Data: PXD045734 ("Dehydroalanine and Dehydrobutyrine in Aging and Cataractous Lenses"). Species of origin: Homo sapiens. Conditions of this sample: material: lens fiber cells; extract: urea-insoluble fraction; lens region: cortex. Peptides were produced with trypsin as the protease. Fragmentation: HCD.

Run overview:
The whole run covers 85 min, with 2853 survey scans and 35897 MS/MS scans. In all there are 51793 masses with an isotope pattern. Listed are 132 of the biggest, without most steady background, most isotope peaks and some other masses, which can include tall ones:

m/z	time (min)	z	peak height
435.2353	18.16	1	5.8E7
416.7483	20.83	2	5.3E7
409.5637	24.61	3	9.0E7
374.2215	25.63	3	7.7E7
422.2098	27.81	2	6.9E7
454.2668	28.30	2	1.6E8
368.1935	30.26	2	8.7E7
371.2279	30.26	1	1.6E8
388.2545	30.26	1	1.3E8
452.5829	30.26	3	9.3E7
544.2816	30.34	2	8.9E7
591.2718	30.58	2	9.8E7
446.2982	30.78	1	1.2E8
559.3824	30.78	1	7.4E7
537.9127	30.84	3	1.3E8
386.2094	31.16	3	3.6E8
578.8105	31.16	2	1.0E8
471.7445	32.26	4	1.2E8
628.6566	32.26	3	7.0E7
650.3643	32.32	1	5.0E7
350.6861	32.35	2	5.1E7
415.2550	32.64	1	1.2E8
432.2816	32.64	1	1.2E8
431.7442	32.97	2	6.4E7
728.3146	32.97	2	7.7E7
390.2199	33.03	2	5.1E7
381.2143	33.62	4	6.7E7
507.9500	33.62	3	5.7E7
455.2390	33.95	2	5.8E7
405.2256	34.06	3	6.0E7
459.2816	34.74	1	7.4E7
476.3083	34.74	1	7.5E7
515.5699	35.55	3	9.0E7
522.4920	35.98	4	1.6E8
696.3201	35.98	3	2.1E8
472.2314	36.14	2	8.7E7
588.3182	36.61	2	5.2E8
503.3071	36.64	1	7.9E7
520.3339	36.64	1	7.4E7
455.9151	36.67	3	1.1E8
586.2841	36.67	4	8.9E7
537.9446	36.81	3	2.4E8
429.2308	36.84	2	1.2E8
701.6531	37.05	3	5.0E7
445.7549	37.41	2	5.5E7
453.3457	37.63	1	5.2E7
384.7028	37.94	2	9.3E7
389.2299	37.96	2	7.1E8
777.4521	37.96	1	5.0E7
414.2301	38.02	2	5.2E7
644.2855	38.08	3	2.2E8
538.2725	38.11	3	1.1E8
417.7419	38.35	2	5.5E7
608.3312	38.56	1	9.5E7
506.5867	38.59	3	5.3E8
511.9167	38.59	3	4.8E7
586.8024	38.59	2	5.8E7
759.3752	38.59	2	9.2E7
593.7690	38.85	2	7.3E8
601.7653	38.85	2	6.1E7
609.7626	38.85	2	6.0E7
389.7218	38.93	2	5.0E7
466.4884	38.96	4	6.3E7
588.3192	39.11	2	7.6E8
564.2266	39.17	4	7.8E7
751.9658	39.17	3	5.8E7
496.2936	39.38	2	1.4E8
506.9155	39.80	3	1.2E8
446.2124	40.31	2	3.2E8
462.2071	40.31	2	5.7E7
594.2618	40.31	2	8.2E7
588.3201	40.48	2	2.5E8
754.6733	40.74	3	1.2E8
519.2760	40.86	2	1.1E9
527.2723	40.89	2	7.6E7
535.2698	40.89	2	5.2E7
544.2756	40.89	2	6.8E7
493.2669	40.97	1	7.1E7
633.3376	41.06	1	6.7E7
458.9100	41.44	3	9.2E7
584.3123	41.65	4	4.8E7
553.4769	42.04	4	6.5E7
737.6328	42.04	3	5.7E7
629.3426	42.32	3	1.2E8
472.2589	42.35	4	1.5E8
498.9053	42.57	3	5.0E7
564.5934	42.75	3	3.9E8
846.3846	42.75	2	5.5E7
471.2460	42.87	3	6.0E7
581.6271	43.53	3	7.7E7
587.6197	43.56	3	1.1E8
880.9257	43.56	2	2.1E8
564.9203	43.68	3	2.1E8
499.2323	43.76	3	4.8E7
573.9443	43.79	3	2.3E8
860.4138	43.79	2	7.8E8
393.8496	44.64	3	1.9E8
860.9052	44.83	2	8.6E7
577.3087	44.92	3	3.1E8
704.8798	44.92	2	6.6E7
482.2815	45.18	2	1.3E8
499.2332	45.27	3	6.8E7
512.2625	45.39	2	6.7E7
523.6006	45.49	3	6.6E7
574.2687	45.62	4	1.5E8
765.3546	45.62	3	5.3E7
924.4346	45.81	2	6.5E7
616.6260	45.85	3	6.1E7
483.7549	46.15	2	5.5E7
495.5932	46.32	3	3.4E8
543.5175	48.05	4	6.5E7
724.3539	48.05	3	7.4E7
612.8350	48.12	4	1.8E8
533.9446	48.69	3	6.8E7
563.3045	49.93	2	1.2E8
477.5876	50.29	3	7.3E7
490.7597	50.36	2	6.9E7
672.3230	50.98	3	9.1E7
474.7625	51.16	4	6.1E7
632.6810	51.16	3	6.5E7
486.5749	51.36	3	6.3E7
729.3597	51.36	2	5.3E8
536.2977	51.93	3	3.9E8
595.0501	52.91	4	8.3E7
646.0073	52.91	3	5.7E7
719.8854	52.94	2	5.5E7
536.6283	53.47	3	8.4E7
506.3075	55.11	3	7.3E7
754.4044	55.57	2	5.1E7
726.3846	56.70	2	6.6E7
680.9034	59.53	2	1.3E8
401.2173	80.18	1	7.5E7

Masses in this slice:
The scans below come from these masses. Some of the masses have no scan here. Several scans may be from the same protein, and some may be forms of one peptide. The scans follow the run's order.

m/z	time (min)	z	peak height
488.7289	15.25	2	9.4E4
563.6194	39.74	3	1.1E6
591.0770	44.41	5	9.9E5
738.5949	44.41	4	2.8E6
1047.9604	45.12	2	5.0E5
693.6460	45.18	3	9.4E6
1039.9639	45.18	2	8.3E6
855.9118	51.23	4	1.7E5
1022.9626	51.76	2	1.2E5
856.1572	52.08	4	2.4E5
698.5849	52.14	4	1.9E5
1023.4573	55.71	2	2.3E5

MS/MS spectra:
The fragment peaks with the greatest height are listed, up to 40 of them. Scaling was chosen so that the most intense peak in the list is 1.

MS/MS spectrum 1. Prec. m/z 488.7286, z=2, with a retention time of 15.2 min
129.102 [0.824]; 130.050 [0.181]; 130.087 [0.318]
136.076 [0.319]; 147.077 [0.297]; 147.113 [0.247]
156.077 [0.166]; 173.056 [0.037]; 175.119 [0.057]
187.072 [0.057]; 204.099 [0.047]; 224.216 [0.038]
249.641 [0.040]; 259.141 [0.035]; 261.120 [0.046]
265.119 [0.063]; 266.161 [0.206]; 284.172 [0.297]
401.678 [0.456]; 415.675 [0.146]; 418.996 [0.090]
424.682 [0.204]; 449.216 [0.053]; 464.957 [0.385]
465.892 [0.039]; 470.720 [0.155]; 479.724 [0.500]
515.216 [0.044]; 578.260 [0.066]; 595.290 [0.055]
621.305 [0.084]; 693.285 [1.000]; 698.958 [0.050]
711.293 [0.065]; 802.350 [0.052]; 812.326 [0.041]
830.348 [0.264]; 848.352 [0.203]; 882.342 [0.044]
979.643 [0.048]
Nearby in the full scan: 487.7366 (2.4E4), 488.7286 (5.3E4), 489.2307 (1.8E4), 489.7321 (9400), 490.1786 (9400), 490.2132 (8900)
What each peak is:
y1 +K	147.113
y2 +H	284.172
b3 +YER	449.216
b4 +E	578.260
b5 +D	693.285
b6 +H	830.348
b6++	415.675
y1-H2O	129.102
y1-NH3	130.087
y2-H2O	266.161
b6-H2O	812.326
a2	265.119
a6	802.350
p-H2O++	479.724
Y immonium	136.076
ID: YEREDHK, 95%
From: Gamma-crystallin C (CRYGC, P07315)

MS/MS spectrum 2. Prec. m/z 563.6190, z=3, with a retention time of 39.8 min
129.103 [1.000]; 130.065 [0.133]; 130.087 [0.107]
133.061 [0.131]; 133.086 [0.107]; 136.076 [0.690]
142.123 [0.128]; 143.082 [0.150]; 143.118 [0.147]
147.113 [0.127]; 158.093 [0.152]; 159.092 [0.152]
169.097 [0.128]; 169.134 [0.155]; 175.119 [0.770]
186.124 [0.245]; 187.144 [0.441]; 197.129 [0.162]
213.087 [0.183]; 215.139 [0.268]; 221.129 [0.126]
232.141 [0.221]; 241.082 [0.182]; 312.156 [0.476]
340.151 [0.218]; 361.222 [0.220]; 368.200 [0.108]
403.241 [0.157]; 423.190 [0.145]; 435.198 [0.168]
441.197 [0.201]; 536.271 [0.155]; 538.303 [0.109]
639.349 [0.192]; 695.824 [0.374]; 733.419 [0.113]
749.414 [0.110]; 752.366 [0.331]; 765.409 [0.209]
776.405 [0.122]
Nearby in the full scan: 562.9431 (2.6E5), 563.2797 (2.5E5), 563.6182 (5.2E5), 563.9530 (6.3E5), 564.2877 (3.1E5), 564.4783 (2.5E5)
What each peak is: none made
ID: unknown

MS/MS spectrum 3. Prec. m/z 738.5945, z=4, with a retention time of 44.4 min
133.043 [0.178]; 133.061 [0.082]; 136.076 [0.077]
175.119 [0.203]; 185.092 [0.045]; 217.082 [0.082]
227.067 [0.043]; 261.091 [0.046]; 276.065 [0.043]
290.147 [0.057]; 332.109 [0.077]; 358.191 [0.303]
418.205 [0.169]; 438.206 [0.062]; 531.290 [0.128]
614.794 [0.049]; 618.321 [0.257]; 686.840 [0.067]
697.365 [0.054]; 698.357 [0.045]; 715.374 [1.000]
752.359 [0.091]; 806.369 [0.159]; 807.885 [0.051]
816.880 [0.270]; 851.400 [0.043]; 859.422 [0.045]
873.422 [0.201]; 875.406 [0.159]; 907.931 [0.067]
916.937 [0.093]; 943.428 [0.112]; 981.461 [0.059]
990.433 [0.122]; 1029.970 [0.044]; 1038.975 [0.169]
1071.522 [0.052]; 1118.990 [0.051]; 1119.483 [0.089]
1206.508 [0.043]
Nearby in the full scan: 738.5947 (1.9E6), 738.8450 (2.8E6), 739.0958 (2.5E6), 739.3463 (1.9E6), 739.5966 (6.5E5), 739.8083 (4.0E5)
What each peak is:
y1 +R	175.119
y2 +D	290.147
y3 +Q	418.205
y4 +I	531.290
y5 +S	618.321
y6 +P	715.374
y6++	358.191
y7 +C(+57.02)	875.406
y7++	438.206
y8 +D	990.433
y9 +E	1119.483
y10 +S	1206.508
b6	806.369
b7 +H	943.428
b8 +K	1071.522
b11++ +GLM	686.840
b12++ +M	752.359
b13++ +E	816.880
b14++ +L	873.422
b15++ +S	916.937
b16++ +E	981.461
b17++ +D	1038.975
b18++ +C(+57.02)	1118.990
y6-H2O	697.365
b15-H2O++	907.931
b17-H2O++	1029.970
int(PS)	185.092
int(SE)	217.082
int(ME)	261.091
int(DC(+57.02))	276.065
int(SED)	332.109
C(cam) immonium	133.043
Y immonium	136.076
ID: LYEREDHKGLMMELSEDC(+57.02)PSIQDR, 99%
From: Gamma-crystallin C (CRYGC, P07315)

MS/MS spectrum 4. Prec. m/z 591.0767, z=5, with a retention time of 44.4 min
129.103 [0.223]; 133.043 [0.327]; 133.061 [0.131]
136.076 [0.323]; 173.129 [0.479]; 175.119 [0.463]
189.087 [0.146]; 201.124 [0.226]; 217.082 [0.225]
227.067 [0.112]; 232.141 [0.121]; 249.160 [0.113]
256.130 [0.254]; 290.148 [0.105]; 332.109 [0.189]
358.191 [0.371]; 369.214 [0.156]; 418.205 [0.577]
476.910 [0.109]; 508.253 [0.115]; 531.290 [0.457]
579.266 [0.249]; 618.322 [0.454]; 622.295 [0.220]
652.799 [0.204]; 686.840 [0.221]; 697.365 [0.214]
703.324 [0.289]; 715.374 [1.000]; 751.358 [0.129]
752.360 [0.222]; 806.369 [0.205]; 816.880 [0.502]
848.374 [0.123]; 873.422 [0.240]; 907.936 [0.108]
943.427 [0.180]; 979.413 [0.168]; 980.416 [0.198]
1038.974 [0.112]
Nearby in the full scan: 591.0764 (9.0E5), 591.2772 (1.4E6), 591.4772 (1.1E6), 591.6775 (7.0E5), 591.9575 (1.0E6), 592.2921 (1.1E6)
The same neutral mass as scan 3, at another charge and at about the same time. Shared peaks include scan 3's b17++, y1, y2, y3, y4, y5, y6 and y6++.
What each peak is:
y1 +R	175.119
y2 +D	290.148
y3 +Q	418.205
y4 +I	531.290
y5 +S	618.322
y6 +P	715.374
y6++	358.191
b6	806.369
b7 +H	943.427
b11++	686.840
b12++ +M	752.360
b13++ +E	816.880
b14++ +L	873.422
b17++ +SED	1038.974
y6-H2O	697.365
b15-H2O++	907.936
a2	249.160
int(LS-CO)	173.129
int(SE-CO)	189.087
int(LS)	201.124
int(SE)	217.082
int(SED)	332.109
C(cam) immonium	133.043
Y immonium	136.076
ID: LYEREDHKGLMMELSEDC(+57.02)PSIQDR, 99%
From: Gamma-crystallin C (CRYGC, P07315)

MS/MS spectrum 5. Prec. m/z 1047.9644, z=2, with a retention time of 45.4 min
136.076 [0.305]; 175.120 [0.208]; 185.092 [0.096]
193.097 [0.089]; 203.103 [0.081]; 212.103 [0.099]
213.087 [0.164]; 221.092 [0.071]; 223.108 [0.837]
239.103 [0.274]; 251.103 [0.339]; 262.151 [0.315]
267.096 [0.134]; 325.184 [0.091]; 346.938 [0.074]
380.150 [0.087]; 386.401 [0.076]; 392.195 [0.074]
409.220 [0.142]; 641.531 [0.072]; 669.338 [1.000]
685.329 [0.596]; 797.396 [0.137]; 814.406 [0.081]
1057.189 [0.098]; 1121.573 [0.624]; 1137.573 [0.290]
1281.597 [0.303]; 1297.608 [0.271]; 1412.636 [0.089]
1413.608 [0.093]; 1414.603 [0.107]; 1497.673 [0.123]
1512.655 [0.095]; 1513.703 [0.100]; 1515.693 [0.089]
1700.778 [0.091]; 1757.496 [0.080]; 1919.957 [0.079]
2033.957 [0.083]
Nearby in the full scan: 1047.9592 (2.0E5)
What each peak is:
y1 +R	175.120
y2 +S	262.151
y3 +F	409.220
y5 +PY	669.338
y6 +Q	797.396
y9 +P(+15.99)NL	1137.573
y10 +C(+57.02)	1297.608
y11 +D	1412.636
y12 +T	1513.703
b2 +SY	251.103
b3 +E	380.150
y3-NH3	392.195
a2	223.108
int(TT-H2O)	185.092
int(TT)	203.103
Y immonium	136.076
ID: SYETTTDC(+57.02)P(+15.99)NLQPYFSR, 70%
From: Gamma-crystallin C (CRYGC, P07315), if the peptide is right

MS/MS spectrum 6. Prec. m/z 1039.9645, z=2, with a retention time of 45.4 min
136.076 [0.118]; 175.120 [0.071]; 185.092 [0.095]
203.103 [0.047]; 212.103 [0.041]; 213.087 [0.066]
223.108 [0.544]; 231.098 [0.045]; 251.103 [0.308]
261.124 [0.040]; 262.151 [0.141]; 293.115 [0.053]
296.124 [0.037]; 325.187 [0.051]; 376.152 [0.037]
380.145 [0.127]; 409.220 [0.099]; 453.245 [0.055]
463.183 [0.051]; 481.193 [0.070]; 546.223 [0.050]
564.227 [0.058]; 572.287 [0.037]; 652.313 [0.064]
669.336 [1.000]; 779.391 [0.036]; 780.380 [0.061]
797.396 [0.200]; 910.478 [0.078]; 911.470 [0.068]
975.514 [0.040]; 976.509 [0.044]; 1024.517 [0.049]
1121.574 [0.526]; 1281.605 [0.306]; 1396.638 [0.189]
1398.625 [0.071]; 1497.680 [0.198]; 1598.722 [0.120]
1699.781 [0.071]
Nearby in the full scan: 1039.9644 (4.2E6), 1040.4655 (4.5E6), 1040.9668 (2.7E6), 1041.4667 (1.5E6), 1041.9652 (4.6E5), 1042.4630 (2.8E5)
What each peak is:
y1 +R	175.120
y2 +S	262.151
y3 +F	409.220
y4 +Y	572.287
y5 +P	669.336
y6 +Q	797.396
y7 +L	910.478
y8 +N	1024.517
y9 +P	1121.574
y10 +C(+57.02)	1281.605
y11 +D	1396.638
y12 +T	1497.680
y13 +T	1598.722
y14 +T	1699.781
b2 +SY	251.103
b3 +E	380.145
b4 +T	481.193
y5-NH3	652.313
y6-H2O	779.391
b4-H2O	463.183
b5-H2O	564.227
a2	223.108
int(TT-H2O)	185.092
int(TT)	203.103
int(PN)	212.103
int(ET-H2O)	213.087
int(ET)	231.098
int(PY)	261.124
int(YE)	293.115
int(PNL)	325.187
int(PNLQ)	453.245
Y immonium	136.076
ID: SYETTTDC(+57.02)PNLQPYFSR, 99%
From: Gamma-crystallin C (CRYGC, P07315)

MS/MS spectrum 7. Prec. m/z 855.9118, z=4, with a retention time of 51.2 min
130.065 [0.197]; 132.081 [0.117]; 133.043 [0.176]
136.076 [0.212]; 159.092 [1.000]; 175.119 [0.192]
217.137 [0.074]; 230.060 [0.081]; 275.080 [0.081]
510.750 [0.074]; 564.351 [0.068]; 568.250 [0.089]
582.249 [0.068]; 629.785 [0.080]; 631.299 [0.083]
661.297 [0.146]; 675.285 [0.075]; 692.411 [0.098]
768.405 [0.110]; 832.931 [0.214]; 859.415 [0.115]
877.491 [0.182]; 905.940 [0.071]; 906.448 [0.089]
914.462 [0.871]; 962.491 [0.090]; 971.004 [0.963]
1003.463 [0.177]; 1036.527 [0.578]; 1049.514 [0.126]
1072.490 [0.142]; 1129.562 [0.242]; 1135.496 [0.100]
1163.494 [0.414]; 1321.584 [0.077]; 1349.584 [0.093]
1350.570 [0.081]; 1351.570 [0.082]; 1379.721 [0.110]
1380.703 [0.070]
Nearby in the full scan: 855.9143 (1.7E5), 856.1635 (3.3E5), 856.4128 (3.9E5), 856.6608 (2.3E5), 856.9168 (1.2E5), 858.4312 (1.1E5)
What each peak is:
y1 +R	175.119
y4 +YLL	564.351
y5 +Q	692.411
y7 +GQ	877.491
y11	1379.721
y12++ +R	768.405
y13++ +E	832.931
y14++ +Y	914.462
y15++ +L	971.004
y16++ +M	1036.527
y17++ +W	1129.562
y25+++	1049.514
b2 +C(+57.02)N	275.080
b5 +SIR	631.299
b7 +VE	859.415
b9 +SG	1003.463
b10 +C(+57.02)	1163.494
b10++	582.249
b11 +W	1349.584
b11++	675.285
y14-NH3++	905.940
y15-NH3++	962.491
a1	133.043
a10	1135.496
a11	1321.584
Y immonium	136.076
W immonium	159.092
y14-NH3++ isotope	906.448
ID: C(+57.02)NSIRVESGC(+57.02)WMLYERPNYQGQQYLLR, 99%
From: Gamma-crystallin C (CRYGC, P07315)

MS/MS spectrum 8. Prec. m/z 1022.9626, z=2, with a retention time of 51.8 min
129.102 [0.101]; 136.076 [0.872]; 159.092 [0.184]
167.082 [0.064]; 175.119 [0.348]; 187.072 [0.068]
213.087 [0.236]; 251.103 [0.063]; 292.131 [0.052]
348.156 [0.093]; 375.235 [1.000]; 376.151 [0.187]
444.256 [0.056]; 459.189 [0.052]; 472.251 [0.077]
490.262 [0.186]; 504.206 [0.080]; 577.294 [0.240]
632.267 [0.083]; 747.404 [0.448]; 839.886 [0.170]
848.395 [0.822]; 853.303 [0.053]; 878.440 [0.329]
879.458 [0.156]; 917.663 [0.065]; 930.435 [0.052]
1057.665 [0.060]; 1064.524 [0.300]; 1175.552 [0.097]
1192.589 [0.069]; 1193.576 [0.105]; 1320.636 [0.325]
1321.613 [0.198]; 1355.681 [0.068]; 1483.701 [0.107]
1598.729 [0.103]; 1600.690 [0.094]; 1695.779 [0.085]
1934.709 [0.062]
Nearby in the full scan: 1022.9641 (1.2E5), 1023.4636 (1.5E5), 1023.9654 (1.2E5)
What each peak is:
y1 +R	175.119
y3 +SI	375.235
y4 +D	490.262
y5 +S	577.294
y7 +GL	747.404
y8 +M	878.440
y9 +W	1064.524
y10 +Q	1192.589
y11 +Q	1320.636
y12 +Y	1483.701
y13 +D	1598.729
y14 +P	1695.779
y14++	848.395
b2 +GE	187.072
y4-H2O	472.251
y10-NH3	1175.552
y14-NH3++	839.886
int(PD)	213.087
int(YQ)	292.131
int(YPD)	376.151
int(PDYQ)	504.206
int(PDYQQ)	632.267
Y immonium	136.076
W immonium	159.092
ID: GEYPDYQQWMGLSDSIR, 99%
From: Gamma-crystallin C (CRYGC, P07315) (or a close relative)

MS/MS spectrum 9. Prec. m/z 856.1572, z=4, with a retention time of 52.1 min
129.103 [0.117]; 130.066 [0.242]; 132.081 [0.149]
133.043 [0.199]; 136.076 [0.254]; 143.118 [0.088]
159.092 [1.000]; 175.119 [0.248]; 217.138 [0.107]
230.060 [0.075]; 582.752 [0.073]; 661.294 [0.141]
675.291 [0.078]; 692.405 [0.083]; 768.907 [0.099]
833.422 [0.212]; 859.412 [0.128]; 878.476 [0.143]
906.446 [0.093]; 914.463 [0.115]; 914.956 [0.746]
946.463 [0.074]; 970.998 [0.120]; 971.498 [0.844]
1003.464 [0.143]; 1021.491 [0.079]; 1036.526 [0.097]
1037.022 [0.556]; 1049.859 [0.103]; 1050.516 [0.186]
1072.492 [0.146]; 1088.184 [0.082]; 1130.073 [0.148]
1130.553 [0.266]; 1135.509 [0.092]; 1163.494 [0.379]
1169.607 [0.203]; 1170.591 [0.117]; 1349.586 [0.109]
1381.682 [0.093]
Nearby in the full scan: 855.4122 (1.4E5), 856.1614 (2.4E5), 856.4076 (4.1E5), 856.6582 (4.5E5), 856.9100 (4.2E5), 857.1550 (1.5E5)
Compared with scan 7, this peptide measures about 0.98 Da heavier. Recurring here: that scan's b7, b9, b10, b11, b11++, y1 and y5. Moved by the same mass, divided by the ion's charge: scan 7's y7 to 878.476, y12++ to 768.907, y13++ to 833.422, y14++ to 914.956, y15++ to 971.498.
What each peak is:
y1 +R	175.119
y5	692.405
y7 +GQ(+0.98)	878.476
y9 +YQ	1169.607
y12++ +RPN	768.907
y13++ +E	833.422
y14++ +Y	914.956
y15++ +L	971.498
y16++ +M	1037.022
y17++ +W	1130.073
y25+++	1049.859
b7	859.412
b9 +SG	1003.464
b10 +C(+57.02)	1163.494
b11 +W	1349.586
b11++	675.291
y14-NH3++	906.446
a1	133.043
a10	1135.509
Y immonium	136.076
W immonium	159.092
ID: C(+57.02)NSIRVESGC(+57.02)WMLYERPNYQGQ(+0.98)QYLLR, 85% or C(+57.02)NSIRVESGC(+57.02)WMLYERPNYQGQQ(+0.98)YLLR, 10%
From: Gamma-crystallin C (CRYGC, P07315)

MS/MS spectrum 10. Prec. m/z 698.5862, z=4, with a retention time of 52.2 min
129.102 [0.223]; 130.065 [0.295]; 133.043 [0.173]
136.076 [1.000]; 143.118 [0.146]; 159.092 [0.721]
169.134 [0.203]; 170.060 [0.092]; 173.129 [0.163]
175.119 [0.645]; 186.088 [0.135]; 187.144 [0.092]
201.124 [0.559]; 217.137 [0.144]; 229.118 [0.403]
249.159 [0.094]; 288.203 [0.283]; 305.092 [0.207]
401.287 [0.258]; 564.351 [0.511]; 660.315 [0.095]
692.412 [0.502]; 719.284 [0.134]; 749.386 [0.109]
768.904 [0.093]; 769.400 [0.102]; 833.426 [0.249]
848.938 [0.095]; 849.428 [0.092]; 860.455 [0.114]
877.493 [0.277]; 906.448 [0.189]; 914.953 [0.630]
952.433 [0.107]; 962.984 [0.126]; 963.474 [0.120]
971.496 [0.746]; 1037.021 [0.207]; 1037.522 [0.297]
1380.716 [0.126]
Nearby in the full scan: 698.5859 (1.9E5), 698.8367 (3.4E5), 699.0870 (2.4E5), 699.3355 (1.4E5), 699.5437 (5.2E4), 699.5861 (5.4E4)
Against scan 9, the neutral mass is about 630.28 Da lighter. Recurring here: that scan's y1, y5, y12++, y13++, y14++, y15++ and y16++.
What each peak is:
y1 +R	175.119
y2 +L	288.203
y3 +L	401.287
y4 +Y	564.351
y5 +Q	692.412
y7 +GQ	877.493
y12++	768.904
y13++ +E	833.426
y14++ +Y	914.953
y15++ +L	971.496
y16++ +M	1037.021
b2 +VE	229.118
b6	719.284
y7-NH3	860.455
y14-NH3++	906.448
y15-NH3++	962.984
a2	201.124
int(QG)	186.088
int(SGC(+57.02))	305.092
C(cam) immonium	133.043
Y immonium	136.076
W immonium	159.092
y12++ isotope	769.400
y16++ isotope	1037.522
ID: VESGC(+57.02)WMLYERPN(+0.98)YQGQQYLLR, 60% or VESGC(+57.02)WMLYERPNYQ(+0.98)GQQYLLR, 35%
From: Gamma-crystallin C (CRYGC, P07315)

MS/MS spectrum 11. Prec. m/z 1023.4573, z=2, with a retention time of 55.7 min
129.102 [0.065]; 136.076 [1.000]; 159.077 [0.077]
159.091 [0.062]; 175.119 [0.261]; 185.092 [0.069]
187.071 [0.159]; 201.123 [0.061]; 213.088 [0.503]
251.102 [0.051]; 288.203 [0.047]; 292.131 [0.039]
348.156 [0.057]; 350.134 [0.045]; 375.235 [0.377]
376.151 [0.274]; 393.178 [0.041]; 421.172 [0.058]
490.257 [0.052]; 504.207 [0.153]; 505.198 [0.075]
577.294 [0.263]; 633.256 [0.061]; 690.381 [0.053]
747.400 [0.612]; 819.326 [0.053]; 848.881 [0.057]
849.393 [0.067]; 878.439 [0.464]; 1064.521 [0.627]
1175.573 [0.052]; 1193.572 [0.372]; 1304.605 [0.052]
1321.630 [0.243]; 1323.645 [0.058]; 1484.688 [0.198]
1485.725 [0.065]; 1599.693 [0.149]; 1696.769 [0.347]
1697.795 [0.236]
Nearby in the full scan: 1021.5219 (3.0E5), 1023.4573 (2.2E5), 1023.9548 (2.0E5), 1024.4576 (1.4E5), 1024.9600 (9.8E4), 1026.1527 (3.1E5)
Compared with scan 8, this peptide measures about 0.99 Da heavier. Shared peaks include that scan's b2, y1, y3, y4, y5, y7, y8 and y9. Shifted by that mass: that scan's y10 to 1193.572, y11 to 1321.630, y12 to 1484.688, y13 to 1599.693, y14 to 1696.769.
What each peak is:
y1 +R	175.119
y2 +I	288.203
y3 +S	375.235
y4 +D	490.257
y5 +S	577.294
y6 +L	690.381
y7 +G	747.400
y8 +M	878.439
y9 +W	1064.521
y10 +Q(+0.98)	1193.572
y11 +Q	1321.630
y12 +Y	1484.688
y13 +D	1599.693
y14 +P	1696.769
y14++	848.881
b2 +GE	187.071
b3 +Y	350.134
y11-NH3	1304.605
a2	159.077
int(PD-CO)	185.092
int(LS)	201.123
int(PD)	213.088
int(YQ)	292.131
int(YPD)	376.151
int(YQQ(+0.98))	421.172
int(PDYQ)	504.207
int(PDYQQ(+0.98))	633.256
int(PDYQQ(+0.98)W)	819.326
Y immonium	136.076
W immonium	159.091
ID: GEYPDYQQ(+0.98)WMGLSDSIR, 98%
From: Gamma-crystallin C (CRYGC, P07315) (or a close relative)

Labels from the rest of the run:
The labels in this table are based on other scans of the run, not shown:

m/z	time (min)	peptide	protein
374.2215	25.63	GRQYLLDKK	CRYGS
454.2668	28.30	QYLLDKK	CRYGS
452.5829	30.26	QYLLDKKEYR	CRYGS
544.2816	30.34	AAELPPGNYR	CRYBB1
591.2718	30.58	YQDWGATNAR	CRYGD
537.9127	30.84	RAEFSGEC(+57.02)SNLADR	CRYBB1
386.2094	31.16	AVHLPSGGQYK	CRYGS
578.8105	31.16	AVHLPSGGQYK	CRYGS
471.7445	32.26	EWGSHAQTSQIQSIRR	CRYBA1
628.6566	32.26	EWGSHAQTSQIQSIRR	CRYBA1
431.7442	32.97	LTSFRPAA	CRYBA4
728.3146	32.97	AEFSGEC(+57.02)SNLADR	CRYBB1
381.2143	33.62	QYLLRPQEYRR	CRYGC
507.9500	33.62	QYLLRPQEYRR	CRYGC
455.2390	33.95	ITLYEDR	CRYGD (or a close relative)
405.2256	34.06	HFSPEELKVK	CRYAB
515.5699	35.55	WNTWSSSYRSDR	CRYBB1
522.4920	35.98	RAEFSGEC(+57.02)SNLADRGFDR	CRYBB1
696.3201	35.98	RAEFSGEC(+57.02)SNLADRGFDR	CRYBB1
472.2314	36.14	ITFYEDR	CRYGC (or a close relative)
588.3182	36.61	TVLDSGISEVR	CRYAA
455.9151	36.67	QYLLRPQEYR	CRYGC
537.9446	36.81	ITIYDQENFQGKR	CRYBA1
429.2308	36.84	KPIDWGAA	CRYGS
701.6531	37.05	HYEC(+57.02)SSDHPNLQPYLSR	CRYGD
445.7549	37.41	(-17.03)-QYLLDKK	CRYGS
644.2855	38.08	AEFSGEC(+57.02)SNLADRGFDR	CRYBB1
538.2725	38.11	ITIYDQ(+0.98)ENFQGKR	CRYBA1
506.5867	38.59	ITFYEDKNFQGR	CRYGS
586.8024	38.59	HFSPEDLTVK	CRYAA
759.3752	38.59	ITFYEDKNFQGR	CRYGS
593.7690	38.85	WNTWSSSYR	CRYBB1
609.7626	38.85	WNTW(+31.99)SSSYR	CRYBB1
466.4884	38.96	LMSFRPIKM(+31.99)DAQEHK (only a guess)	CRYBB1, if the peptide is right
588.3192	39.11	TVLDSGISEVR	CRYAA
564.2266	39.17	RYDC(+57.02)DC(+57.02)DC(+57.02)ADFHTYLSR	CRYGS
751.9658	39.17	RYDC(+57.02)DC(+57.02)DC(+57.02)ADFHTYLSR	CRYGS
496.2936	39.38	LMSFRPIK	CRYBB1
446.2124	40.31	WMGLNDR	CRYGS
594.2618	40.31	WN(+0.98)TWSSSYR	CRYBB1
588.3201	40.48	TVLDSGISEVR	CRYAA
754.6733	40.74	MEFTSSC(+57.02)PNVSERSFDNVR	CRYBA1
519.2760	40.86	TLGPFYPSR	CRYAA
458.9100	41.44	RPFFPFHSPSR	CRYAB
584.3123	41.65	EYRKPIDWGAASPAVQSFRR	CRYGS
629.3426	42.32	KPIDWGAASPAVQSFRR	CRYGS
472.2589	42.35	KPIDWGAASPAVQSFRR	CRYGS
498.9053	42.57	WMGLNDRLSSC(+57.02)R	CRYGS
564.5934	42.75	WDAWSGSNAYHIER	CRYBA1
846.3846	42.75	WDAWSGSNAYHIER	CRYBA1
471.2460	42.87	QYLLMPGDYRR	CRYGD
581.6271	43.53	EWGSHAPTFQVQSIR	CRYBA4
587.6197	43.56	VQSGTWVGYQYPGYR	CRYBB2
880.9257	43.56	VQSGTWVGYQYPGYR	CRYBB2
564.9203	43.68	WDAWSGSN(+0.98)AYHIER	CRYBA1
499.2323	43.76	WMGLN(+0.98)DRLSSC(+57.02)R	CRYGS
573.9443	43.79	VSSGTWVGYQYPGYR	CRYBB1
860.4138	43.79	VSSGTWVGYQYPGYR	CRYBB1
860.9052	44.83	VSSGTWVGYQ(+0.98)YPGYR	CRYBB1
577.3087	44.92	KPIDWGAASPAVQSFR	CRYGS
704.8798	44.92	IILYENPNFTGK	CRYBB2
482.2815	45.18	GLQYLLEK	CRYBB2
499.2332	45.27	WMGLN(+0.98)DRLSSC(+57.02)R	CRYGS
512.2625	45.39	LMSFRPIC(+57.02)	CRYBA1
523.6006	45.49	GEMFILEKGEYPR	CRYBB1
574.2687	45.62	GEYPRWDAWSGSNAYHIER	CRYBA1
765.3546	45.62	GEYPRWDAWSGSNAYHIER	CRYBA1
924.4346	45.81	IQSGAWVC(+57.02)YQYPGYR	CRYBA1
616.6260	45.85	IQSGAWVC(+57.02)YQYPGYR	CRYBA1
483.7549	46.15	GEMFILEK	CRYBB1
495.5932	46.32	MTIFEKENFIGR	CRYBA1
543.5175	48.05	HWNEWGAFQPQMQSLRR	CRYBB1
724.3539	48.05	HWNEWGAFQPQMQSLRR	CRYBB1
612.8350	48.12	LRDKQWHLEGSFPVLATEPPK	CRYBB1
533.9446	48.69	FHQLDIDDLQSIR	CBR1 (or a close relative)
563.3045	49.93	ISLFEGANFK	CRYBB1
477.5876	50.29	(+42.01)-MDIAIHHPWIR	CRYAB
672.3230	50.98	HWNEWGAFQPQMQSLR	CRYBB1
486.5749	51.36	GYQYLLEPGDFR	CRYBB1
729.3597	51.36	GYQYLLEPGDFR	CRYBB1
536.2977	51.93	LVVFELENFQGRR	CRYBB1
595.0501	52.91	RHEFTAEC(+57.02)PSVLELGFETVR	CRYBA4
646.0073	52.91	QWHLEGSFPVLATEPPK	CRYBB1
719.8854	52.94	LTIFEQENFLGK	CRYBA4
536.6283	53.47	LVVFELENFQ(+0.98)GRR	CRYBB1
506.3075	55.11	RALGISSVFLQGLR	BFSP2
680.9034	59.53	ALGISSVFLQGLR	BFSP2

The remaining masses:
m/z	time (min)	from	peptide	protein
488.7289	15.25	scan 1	YEREDHK	CRYGC
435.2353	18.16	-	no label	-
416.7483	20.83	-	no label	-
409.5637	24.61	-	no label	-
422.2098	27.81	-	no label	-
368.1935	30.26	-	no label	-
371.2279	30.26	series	likely a PEG-type polymer or detergent, one of a series with steps of C2H4O	-
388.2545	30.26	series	likely a PEG-type polymer or detergent, one of a series with steps of C2H4O	-
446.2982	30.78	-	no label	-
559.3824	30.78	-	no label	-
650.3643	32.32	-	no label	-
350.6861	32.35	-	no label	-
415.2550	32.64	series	likely a PEG-type polymer or detergent, one of a series with steps of C2H4O	-
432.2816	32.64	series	likely a PEG-type polymer or detergent, one of a series with steps of C2H4O	-
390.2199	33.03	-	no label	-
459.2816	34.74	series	likely a PEG-type polymer or detergent, one of a series with steps of C2H4O	-
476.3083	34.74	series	likely a PEG-type polymer or detergent, one of a series with steps of C2H4O	-
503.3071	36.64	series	likely a PEG-type polymer or detergent, one of a series with steps of C2H4O	-
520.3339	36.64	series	likely a PEG-type polymer or detergent, one of a series with steps of C2H4O	-
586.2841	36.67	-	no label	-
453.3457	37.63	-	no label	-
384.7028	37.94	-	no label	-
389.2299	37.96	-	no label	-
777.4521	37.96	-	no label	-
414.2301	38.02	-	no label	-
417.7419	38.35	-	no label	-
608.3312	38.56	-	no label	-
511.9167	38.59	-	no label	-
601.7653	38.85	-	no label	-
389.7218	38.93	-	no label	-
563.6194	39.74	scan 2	no label	-
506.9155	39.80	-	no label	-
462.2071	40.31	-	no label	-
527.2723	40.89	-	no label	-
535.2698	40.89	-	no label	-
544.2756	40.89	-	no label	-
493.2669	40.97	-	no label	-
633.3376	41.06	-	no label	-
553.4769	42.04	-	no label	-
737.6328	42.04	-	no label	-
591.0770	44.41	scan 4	LYEREDHKGLMMELSEDC(+57.02)PSIQDR	CRYGC
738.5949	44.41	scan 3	LYEREDHKGLMMELSEDC(+57.02)PSIQDR	CRYGC
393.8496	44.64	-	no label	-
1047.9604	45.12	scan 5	SYETTTDC(+57.02)P(+15.99)NLQPYFSR (uncertain)	CRYGC, if the peptide is right
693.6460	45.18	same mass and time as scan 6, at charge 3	SYETTTDC(+57.02)PNLQPYFSR	CRYGC
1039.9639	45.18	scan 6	SYETTTDC(+57.02)PNLQPYFSR	CRYGC
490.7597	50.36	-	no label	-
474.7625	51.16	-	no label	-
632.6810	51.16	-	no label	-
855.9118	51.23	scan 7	C(+57.02)NSIRVESGC(+57.02)WMLYERPNYQGQQYLLR	CRYGC
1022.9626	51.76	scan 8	GEYPDYQQWMGLSDSIR	CRYGC (or a close relative)
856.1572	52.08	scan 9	C(+57.02)NSIRVESGC(+57.02)WMLYERPNYQGQ(+0.98)QYLLR (site uncertain)	CRYGC
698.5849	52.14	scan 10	VESGC(+57.02)WMLYERPN(+0.98)YQGQQYLLR (site uncertain)	CRYGC
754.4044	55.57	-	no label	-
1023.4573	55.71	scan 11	GEYPDYQQ(+0.98)WMGLSDSIR	CRYGC (or a close relative)
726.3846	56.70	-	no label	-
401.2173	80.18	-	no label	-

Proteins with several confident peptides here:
- Scans 1, 3, 4, 6, 7, 8, 9, 10 and 11: 6 peptides of Gamma-crystallin C (CRYGC, P07315). These scans cover residues 16-59, 61-77 and 92-115 of its 174 residues. 1 of the peptides could also come from a close relative. Scan 5 may belong here too.